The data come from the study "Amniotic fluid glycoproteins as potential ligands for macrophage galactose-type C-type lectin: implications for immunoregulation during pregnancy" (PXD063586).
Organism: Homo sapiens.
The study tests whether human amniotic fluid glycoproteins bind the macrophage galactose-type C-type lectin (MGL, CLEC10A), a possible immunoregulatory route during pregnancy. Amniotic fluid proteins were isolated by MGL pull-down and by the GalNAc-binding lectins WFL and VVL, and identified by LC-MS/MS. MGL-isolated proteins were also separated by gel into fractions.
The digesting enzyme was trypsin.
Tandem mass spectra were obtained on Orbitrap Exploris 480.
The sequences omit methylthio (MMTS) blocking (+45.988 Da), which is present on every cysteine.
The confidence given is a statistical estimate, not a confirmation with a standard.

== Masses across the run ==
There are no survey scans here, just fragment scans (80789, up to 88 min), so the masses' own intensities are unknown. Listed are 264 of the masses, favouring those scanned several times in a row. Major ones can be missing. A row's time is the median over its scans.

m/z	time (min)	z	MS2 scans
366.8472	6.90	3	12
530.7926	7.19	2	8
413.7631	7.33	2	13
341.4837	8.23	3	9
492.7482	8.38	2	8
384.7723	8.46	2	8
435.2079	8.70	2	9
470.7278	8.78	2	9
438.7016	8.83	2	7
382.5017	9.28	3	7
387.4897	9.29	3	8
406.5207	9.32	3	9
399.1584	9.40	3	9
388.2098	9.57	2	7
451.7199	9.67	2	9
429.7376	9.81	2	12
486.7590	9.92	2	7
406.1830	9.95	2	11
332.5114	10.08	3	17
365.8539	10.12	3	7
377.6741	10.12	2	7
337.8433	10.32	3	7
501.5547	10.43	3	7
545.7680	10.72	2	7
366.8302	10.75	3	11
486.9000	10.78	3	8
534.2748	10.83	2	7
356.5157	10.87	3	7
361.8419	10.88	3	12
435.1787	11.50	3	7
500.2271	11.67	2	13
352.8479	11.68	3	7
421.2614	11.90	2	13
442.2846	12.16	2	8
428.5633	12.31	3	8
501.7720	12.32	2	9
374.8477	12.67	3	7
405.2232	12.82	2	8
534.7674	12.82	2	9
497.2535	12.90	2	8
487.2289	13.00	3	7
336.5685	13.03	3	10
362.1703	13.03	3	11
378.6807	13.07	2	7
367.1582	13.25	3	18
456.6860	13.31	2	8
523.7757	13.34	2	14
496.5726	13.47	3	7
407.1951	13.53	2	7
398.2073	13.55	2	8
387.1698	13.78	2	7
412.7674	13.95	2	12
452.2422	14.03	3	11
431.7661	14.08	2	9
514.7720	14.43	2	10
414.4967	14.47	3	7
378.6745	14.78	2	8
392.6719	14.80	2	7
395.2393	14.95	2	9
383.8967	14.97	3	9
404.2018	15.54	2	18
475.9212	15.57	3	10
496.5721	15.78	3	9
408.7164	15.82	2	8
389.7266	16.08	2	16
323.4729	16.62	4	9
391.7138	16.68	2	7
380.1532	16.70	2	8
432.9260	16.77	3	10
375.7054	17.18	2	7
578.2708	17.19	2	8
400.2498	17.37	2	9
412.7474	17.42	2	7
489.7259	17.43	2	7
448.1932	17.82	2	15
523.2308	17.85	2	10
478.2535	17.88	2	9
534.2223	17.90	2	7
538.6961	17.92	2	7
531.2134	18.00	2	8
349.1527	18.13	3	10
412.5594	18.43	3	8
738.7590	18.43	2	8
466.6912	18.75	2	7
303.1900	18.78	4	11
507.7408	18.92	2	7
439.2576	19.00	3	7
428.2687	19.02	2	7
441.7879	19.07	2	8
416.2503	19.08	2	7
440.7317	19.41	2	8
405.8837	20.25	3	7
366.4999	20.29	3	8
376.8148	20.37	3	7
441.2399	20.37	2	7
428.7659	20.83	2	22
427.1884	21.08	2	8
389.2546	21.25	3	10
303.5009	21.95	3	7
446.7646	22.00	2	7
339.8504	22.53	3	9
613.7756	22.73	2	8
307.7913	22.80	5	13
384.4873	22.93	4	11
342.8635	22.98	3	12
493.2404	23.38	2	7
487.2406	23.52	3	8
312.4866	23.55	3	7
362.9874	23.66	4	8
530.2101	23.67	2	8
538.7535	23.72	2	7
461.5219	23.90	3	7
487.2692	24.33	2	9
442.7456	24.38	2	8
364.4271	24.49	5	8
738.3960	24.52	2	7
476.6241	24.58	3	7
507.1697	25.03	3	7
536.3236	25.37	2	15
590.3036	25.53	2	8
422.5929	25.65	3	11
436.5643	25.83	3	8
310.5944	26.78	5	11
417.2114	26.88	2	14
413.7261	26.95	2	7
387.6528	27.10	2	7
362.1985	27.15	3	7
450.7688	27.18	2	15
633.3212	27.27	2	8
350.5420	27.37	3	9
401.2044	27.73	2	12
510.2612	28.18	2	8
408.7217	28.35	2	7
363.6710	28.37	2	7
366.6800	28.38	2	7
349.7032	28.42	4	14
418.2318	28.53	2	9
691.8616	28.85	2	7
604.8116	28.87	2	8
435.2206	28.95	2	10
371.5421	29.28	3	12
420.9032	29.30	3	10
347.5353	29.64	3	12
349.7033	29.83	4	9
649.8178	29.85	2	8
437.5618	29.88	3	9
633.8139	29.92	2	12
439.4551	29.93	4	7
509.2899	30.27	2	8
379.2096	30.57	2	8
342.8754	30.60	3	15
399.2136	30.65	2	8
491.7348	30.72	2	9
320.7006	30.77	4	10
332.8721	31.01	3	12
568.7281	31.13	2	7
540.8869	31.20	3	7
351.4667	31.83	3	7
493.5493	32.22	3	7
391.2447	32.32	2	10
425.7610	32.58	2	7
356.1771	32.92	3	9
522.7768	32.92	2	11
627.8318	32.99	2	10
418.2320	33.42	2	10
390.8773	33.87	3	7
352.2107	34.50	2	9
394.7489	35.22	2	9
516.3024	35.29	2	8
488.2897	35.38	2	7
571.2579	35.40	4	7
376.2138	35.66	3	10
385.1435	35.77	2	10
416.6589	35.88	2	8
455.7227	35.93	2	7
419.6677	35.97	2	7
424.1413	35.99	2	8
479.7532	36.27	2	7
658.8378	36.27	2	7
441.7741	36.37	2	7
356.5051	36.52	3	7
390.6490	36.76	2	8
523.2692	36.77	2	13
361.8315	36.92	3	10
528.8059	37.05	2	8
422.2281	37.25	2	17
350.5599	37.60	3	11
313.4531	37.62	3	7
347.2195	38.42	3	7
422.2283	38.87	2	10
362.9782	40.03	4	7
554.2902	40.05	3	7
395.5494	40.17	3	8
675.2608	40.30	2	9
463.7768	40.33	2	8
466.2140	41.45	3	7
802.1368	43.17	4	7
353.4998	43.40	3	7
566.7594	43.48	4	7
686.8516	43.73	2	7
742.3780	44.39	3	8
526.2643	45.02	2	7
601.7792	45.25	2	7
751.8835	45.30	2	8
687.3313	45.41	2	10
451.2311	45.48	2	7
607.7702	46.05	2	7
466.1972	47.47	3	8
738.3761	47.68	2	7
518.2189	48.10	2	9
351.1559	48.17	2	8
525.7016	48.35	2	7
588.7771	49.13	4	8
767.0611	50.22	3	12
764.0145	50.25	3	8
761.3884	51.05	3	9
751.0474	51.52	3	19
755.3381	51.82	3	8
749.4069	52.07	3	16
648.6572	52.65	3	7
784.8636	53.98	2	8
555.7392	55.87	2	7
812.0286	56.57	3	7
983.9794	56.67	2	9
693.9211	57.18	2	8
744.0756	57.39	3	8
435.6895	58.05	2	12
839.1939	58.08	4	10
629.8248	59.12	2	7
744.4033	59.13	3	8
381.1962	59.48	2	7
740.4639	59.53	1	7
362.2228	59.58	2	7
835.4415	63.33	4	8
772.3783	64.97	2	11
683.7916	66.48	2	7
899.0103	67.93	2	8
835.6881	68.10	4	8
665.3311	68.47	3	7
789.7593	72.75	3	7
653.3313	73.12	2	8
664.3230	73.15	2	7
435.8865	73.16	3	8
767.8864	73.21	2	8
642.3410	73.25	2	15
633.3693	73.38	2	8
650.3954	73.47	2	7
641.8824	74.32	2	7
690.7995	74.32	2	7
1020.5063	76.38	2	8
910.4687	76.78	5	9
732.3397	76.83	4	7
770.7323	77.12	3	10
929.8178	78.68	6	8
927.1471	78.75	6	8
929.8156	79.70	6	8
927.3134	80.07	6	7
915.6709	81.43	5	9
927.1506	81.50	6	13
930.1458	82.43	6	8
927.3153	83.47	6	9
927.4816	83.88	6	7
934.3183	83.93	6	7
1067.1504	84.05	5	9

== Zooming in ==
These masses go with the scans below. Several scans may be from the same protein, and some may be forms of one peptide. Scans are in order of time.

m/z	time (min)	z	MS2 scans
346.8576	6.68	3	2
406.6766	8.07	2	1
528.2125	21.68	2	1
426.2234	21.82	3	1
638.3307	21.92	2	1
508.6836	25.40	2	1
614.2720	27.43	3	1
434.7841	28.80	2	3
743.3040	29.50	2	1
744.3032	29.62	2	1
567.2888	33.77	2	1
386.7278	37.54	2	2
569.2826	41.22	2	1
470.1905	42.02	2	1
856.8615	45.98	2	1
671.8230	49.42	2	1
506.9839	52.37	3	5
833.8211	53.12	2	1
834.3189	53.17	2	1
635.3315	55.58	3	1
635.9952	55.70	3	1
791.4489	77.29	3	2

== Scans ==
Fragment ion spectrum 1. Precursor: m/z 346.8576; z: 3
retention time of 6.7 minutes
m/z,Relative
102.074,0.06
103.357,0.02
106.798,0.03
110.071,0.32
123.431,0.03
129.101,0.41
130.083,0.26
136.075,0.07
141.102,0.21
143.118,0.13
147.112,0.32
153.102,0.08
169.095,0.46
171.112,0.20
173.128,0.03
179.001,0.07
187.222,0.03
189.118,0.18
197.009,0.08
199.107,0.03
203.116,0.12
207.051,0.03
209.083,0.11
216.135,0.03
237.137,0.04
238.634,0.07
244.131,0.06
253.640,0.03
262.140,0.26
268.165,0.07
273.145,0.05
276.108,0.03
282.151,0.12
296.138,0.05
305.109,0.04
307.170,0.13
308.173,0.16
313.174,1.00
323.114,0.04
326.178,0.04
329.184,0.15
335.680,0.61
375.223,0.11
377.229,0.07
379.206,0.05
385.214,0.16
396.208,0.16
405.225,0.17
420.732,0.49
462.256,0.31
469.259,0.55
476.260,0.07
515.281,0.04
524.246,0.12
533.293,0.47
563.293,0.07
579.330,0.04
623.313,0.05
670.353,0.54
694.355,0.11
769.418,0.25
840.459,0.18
Possible identities:
1. TPAVHASLDK (confident, 99%)
Matched peaks:
y1	147.11
y2	262.14
y3	375.22
y4	462.26
y5	533.29
y6	670.35
y6^2+	335.68
y7	769.42
y7^2+	385.21
y8	840.46
y8^2+	420.73
y9^2+	469.26
y9^3+	313.17
b2	199.11
b5^2+	253.64
y1-H2O	129.10
y2-H2O	244.13
y5-H2O	515.28
a2	171.11
internal-VH	237.14
internal-PAV	268.17
internal-HAS	296.14
internal-AVH	308.17
internal-AVHA	379.21
internal-PAVH	405.23
internal-PAVHA	476.26
internal-PAVHAS	563.29
imm(H)	110.07

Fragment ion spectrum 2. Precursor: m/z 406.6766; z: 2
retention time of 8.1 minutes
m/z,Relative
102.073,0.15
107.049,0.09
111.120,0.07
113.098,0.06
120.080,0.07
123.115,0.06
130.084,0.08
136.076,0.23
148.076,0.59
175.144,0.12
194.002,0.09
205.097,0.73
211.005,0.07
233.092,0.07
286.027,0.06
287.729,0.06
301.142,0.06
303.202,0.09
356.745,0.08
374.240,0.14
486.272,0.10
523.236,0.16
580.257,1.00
Possible identities:
1. MTGNCLK (likely, 70%)
Matched peaks:
y4	523.24
y5	580.26
b2	233.09
y1-NH3	130.08
a2	205.10

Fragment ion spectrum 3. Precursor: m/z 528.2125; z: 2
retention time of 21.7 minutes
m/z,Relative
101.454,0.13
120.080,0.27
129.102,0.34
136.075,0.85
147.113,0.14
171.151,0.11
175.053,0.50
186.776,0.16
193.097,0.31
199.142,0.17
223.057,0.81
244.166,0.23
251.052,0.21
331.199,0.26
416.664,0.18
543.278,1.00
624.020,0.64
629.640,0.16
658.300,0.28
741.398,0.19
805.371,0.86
Possible identities:
1. TCFDPDSPK (confident, 99%)
Matched peaks:
y1	147.11
y2	244.17
y3	331.20
y5	543.28
y6	658.30
y7	805.37
b2	251.05
y1-H2O	129.10
a2	223.06
imm(F)	120.08

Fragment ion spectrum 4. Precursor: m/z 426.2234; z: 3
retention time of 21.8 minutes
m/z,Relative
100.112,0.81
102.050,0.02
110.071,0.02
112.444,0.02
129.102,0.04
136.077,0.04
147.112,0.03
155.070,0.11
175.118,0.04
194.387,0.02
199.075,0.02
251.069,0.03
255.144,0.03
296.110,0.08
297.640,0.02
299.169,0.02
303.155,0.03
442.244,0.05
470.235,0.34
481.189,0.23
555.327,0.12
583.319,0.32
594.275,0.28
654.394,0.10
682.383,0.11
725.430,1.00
Possible identities:
1. RPSEIVIGQCK selected as M+1 (confident, 99%)
Matched peaks:
y1	147.11
y2	296.11
y4	481.19
y5	594.28
y5^2+	297.64
b4	470.24
b5	583.32
b6	682.38
y1-H2O	129.10
a4	442.24
a5	555.33
a6	654.39
internal-IGQ	299.17

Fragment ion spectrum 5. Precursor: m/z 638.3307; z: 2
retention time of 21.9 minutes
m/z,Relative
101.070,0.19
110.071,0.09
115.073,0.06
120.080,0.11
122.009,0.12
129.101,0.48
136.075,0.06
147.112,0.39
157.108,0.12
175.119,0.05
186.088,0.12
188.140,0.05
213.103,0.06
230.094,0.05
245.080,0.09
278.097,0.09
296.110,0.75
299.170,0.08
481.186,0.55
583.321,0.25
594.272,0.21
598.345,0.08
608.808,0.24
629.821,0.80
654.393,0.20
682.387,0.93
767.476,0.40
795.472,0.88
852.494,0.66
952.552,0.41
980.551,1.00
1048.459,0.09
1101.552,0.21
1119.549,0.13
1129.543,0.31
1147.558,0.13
Possible identities:
1. RPSEIVIGQCK (confident, 99%)
Matched peaks:
y1	147.11
y2	296.11
y4	481.19
y5	594.27
y10	1119.55
b5	583.32
b6	682.39
b7	795.47
b8	852.49
b9	980.55
b10	1129.54
y1-H2O	129.10
y2-H2O	278.10
y10-H2O	1101.55
a6	654.39
a7	767.48
a9	952.55
parent-NH3^2+	629.82
internal-GQ	186.09
internal-IGQ	299.17
imm(Q)	101.07

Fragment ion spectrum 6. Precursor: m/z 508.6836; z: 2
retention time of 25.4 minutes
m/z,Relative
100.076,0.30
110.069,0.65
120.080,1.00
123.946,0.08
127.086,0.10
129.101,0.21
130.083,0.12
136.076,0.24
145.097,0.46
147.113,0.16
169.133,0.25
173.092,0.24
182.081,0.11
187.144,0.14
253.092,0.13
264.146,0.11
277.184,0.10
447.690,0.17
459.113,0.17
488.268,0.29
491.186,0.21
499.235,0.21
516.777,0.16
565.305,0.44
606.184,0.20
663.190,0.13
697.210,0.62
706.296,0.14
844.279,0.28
Possible identities:
1. ATFGCHDGY (confident, 98%)
Matched peaks:
y1	182.08
y4	491.19
y6	697.21
y7	844.28
b2	173.09
a2	145.10
internal-HD	253.09
internal-GCHD	459.11
imm(H)	110.07
imm(F)	120.08
imm(Y)	136.08

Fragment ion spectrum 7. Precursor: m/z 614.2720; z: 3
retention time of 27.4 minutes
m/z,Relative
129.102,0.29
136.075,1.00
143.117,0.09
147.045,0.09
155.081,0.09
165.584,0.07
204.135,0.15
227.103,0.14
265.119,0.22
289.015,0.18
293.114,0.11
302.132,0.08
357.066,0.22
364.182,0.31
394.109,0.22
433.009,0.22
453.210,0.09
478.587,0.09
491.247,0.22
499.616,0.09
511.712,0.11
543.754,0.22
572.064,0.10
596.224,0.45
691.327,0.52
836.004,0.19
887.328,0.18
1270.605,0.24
Possible identities:
1. YECKPGYYVAESAEGK selected as M+1 (probable, 90%)
Matched peaks:
y2	204.14
y5	491.25
y7	691.33
y12	1270.61
b2	293.11
y1-H2O	129.10
y6-NH3^2+	302.13
a2	265.12
internal-PG	155.08
imm(Y)	136.08

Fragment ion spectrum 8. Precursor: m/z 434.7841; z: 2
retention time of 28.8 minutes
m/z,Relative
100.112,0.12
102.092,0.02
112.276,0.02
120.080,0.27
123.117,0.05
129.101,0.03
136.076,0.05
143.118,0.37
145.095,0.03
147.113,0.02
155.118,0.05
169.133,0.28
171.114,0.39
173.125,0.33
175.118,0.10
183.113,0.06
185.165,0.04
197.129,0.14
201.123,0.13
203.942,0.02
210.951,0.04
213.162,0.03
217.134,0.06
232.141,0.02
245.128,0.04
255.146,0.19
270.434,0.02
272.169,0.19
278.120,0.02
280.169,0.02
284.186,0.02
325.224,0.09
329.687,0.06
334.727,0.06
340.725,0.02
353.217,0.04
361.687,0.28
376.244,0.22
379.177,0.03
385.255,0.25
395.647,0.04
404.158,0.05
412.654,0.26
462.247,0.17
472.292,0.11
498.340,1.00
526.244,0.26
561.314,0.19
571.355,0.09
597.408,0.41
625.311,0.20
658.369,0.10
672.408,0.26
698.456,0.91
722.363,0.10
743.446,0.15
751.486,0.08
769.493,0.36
Possible identities:
1. TGLVLLPR (possible, 60%)
Matched peaks:
y1	175.12
y2	272.17
y3	385.26
y4	498.34
b6	597.41
y2-NH3	255.15
b4-H2O	353.22
Probably mixed in: FPVFM[+15.9949]GR (2+), giving y2 232.14, b2 245.13, y3 379.18, y4 526.24, y5 625.31, y6 722.36

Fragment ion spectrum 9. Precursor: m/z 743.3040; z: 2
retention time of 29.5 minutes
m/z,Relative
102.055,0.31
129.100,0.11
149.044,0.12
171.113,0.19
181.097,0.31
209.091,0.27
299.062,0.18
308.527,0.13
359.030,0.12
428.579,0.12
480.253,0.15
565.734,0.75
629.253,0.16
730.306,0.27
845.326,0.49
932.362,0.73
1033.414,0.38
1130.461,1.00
Possible identities:
1. EPEPTSDTCGFTR (confident, 99%)
Matched peaks:
y4	480.25
y5	629.25
y6	730.31
y7	845.33
y8	932.36
y9	1033.41
y10	1130.46
y10^2+	565.73
b2-H2O	209.09
a1	102.06

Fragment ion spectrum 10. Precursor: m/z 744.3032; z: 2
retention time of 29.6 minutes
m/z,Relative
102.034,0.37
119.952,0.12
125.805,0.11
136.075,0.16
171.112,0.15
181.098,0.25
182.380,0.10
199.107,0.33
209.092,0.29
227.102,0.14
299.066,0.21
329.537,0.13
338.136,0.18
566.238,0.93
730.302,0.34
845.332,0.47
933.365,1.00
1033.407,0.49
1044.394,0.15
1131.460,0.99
Possible identities:
1. EPEPTSDTCGFTR selected as M+2 (probable, 90%)
Matched peaks:
y6	730.30
y7	845.33
y9	1033.41
b2	227.10
b2-H2O	209.09
b3-H2O	338.14
a2	199.11

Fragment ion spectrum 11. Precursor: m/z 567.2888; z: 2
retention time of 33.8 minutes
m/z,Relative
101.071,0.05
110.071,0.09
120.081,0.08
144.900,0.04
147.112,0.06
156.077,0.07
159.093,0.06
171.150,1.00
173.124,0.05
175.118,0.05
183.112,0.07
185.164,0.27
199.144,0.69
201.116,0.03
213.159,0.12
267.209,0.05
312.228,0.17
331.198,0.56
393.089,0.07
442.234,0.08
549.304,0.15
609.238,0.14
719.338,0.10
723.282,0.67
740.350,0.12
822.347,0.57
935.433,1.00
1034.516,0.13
Possible identities:
1. VVLVNCEPSK (confident, 99%)
Matched peaks:
y1	147.11
y3	331.20
y5	609.24
y6	723.28
y7	822.35
y8	935.43
y9	1034.52
b2	199.14
b3	312.23
y4-H2O	442.23
a2	171.15
internal-VL-CO	185.16
internal-VL	213.16
internal-NCE	393.09

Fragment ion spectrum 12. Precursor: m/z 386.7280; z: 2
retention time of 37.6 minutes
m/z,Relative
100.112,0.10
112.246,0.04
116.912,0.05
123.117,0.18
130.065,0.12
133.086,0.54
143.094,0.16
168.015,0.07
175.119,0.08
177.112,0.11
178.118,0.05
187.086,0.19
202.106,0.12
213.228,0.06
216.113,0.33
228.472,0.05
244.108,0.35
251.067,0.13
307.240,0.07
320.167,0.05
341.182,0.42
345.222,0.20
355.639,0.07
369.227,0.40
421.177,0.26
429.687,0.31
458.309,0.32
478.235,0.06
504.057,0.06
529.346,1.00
Possible identities:
1. GWALGIR (probable, 95%)
Matched peaks:
y1	175.12
y3	345.22
y4	458.31
y5	529.35
b2	244.11
a2	216.11

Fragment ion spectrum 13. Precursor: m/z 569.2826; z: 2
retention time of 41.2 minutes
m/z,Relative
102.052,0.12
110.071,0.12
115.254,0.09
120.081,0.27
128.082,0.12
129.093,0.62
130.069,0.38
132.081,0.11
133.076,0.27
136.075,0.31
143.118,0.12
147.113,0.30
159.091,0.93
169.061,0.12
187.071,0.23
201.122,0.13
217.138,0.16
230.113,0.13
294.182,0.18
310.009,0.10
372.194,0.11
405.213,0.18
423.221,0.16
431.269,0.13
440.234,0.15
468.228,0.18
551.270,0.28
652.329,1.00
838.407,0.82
Possible identities:
1. EGLWTQEFK (confident, 99%)
Matched peaks:
y1	147.11
y2	294.18
y3	423.22
y5	652.33
y6	838.41
b2	187.07
y3-H2O	405.21
b2-H2O	169.06
b4-H2O	468.23
internal-TQ	230.11
imm(F)	120.08
imm(W)	159.09

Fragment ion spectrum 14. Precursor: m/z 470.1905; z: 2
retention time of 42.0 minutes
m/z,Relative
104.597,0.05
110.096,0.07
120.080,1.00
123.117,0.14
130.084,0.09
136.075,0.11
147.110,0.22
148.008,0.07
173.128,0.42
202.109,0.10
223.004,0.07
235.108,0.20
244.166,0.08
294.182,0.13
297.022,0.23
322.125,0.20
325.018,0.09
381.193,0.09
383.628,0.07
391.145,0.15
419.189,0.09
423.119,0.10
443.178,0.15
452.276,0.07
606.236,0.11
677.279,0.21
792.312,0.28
Possible identities:
1. FDAYCFK (confident, 99%)
Matched peaks:
y2	294.18
y3	443.18
y4	606.24
y5	677.28
y6	792.31
a2	235.11
imm(F)	120.08
imm(Y)	136.08

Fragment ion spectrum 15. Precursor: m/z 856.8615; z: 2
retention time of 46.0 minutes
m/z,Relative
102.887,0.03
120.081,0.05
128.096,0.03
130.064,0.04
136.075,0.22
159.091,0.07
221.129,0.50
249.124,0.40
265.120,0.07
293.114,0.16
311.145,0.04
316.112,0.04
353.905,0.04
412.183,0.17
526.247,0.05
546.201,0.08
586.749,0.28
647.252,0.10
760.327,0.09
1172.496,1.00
Possible identities:
1. TFYEPGEEITYSCK (probable, 90%)
Matched peaks:
y4	546.20
y5	647.25
y6	760.33
y10	1172.50
y10^2+	586.75
b2	249.12
b3	412.18
a2	221.13
internal-TY	265.12
internal-YE	293.11
internal-GEE	316.11
internal-PGEEI	526.25
imm(F)	120.08
imm(Y)	136.08

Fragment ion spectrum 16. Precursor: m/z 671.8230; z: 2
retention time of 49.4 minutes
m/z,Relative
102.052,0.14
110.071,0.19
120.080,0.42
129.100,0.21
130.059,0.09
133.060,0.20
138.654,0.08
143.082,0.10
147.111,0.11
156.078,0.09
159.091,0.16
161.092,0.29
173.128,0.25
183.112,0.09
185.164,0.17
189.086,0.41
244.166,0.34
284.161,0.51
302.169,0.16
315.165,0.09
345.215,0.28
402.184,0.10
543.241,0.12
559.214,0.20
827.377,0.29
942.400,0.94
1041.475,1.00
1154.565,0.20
Possible identities:
1. TSIVDCGIYTPK (confident, 99%)
Matched peaks:
y1	147.11
y2	244.17
y3	345.22
y7	827.38
y8	942.40
y9	1041.48
y10	1154.57
b2	189.09
b3	302.17
y1-H2O	129.10
b3-H2O	284.16
a2	161.09

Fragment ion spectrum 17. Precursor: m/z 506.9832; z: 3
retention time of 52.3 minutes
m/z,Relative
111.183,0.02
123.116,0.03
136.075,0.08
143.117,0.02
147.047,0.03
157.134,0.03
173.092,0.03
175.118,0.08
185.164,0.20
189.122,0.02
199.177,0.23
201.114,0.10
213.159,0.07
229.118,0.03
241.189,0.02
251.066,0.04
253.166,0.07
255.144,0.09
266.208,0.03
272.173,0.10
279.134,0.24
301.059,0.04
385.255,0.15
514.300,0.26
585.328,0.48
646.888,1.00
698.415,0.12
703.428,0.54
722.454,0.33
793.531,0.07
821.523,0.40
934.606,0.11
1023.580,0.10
Possible identities:
1. LLLRPEVLAEIPR (confident, 99%)
Matched peaks:
y1	175.12
y2	272.17
y3	385.26
y4	514.30
y5	585.33
y6	698.42
y9	1023.58
y11^2+	646.89
y12^2+	703.43
b6	722.45
b7	821.52
b8	934.61
y2-NH3	255.14
a2	199.18
a7	793.53
internal-VL-CO	185.16
internal-VL	213.16
internal-EV	229.12

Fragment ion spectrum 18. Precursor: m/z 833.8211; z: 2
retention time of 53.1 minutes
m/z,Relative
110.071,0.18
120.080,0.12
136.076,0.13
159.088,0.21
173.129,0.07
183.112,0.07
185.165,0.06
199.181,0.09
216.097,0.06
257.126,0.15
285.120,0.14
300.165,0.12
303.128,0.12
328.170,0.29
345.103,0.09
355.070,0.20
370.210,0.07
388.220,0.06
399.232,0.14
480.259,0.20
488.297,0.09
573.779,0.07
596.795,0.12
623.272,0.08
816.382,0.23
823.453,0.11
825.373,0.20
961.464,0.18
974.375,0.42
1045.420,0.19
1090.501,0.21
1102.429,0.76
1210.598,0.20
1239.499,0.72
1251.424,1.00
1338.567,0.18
Possible identities:
1. ASGSLCGACTEDGTFR (confident, 99%)
Matched peaks:
y4	480.26
y7	825.37
y8	974.38
y9	1045.42
y10	1102.43
y11	1251.42
b3	216.10
b4	303.13
b4-H2O	285.12
imm(F)	120.08
Probably mixed in: AAGGAVCEQPLGLECR (2+), giving b4 257.13, y8 961.46, y9 1090.50, y10 1239.50, y11 1338.57

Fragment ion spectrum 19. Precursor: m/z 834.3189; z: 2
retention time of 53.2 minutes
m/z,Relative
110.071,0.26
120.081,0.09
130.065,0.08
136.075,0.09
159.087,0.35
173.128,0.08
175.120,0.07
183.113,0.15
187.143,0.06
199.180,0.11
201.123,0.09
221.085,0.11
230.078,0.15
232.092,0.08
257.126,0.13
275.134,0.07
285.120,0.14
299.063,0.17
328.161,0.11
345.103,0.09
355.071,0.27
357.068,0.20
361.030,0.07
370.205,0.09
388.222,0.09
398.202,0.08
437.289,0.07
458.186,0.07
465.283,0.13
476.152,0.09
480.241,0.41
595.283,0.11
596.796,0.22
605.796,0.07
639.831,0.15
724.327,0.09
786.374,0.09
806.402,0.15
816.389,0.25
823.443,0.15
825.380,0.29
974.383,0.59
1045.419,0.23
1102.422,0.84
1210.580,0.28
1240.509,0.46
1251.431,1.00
Possible identities:
1. ASGSLCGACTEDGTFR selected as M+1 (confident, 99%)
Matched peaks:
y1	175.12
y5	595.28
y6	724.33
y7	825.38
y8	974.38
y9	1045.42
y10	1102.42
y11	1251.43
b4-H2O	285.12
b5-H2O	398.20
internal-SGS	232.09
imm(F)	120.08

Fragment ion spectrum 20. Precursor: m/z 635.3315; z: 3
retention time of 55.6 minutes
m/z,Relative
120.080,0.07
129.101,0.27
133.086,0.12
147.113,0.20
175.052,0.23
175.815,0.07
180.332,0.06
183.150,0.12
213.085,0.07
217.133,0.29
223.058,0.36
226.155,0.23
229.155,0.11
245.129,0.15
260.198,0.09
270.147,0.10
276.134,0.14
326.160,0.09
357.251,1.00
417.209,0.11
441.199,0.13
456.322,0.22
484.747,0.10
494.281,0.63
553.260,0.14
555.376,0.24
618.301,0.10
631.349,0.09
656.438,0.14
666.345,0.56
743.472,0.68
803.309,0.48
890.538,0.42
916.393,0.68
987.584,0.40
Possible identities:
1. TCPKPDDLPFSTVVPLK selected as M+1 (confident, 99%)
Matched peaks:
y1	147.11
y2	260.20
y3	357.25
y4	456.32
y6	656.44
y7	743.47
y8	890.54
y9	987.58
b7	803.31
b8	916.39
y1-H2O	129.10
a2	223.06
internal-PF-CO	217.13
internal-PK	226.16
internal-PF	245.13
internal-PDDL	441.20
internal-PKPDD	553.26
internal-PFSTVV	631.35
internal-PKPDDL	666.35
imm(F)	120.08

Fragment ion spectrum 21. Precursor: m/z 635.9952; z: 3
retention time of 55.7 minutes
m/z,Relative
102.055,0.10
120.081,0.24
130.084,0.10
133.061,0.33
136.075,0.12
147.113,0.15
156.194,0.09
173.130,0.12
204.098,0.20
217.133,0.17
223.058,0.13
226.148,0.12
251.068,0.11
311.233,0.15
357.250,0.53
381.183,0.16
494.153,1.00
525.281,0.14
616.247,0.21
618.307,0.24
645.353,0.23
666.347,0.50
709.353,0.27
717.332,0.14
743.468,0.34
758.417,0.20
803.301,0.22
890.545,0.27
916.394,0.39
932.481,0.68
Possible identities:
1. TCPKPDDLPFSTVVPLK selected as M+3 (probable, 90%)
Matched peaks:
y1	147.11
y3	357.25
y7	743.47
y8	890.55
b7	803.30
b8	916.39
y1-NH3	130.08
a2	223.06
internal-PKPDDL	666.35
imm(F)	120.08

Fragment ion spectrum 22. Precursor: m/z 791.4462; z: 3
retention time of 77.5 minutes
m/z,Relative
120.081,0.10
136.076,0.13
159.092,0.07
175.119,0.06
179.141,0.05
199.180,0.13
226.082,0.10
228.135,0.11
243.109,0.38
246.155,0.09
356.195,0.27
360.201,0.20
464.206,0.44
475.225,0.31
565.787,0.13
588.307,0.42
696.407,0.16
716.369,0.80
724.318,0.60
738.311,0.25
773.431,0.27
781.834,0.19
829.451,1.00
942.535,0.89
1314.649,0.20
Possible identities: no confident match

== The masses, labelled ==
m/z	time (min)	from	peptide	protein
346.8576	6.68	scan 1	TPAVHASLDK	HBA1 (or a close relative)
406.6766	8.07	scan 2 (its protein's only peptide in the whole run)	MTGNCLK (uncertain)	BRIX1, if the peptide is right (rests on one peptide)
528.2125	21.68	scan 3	TCFDPDSPK	PAPPA2
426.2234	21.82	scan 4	RPSEIVIGQCK selected as M+1	HRG
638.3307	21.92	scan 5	RPSEIVIGQCK	HRG
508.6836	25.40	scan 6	ATFGCHDGY	APOH
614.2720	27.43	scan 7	YECKPGYYVAESAEGK selected as M+1	PAPPA2
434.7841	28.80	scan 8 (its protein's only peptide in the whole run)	TGLVLLPR (uncertain)	PRRG1, if the peptide is right (rests on one peptide)
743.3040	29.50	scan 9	EPEPTSDTCGFTR	PAPPA2
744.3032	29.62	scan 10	EPEPTSDTCGFTR selected as M+2	PAPPA2
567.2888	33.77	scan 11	VVLVNCEPSK	PAPPA2
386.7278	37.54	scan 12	GWALGIR	PAPPA2
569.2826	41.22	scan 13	EGLWTQEFK	PAPPA2
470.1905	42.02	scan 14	FDAYCFK	VCAN
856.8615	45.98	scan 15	TFYEPGEEITYSCK	APOH
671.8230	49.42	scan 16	TSIVDCGIYTPK	PAPPA2
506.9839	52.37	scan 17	LLLRPEVLAEIPR	PAPPA2
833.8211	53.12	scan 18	ASGSLCGACTEDGTFR	PAPPA2
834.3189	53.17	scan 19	ASGSLCGACTEDGTFR selected as M+1	PAPPA2
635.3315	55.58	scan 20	TCPKPDDLPFSTVVPLK selected as M+1	APOH
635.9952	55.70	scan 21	TCPKPDDLPFSTVVPLK selected as M+3	APOH
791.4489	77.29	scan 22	unknown	-

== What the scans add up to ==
- Scans 3, 7, 9, 10, 11, 12, 13, 16, 17, 18 and 19: 9 peptides of Pappalysin-2 (PAPPA2, Q9BXP8). These scans cover residues 272-284, 320-326, 581-590, 655-663, 785-797, 876-891, 1174-1185, 1554-1569 and 1636-1644 of its 1791 residues.
- Scans 6, 15, 20 and 21: 3 peptides of Beta-2-glycoprotein 1 (APOH, P02749). These scans cover residues 22-52 and 230-238 of its 345 residues.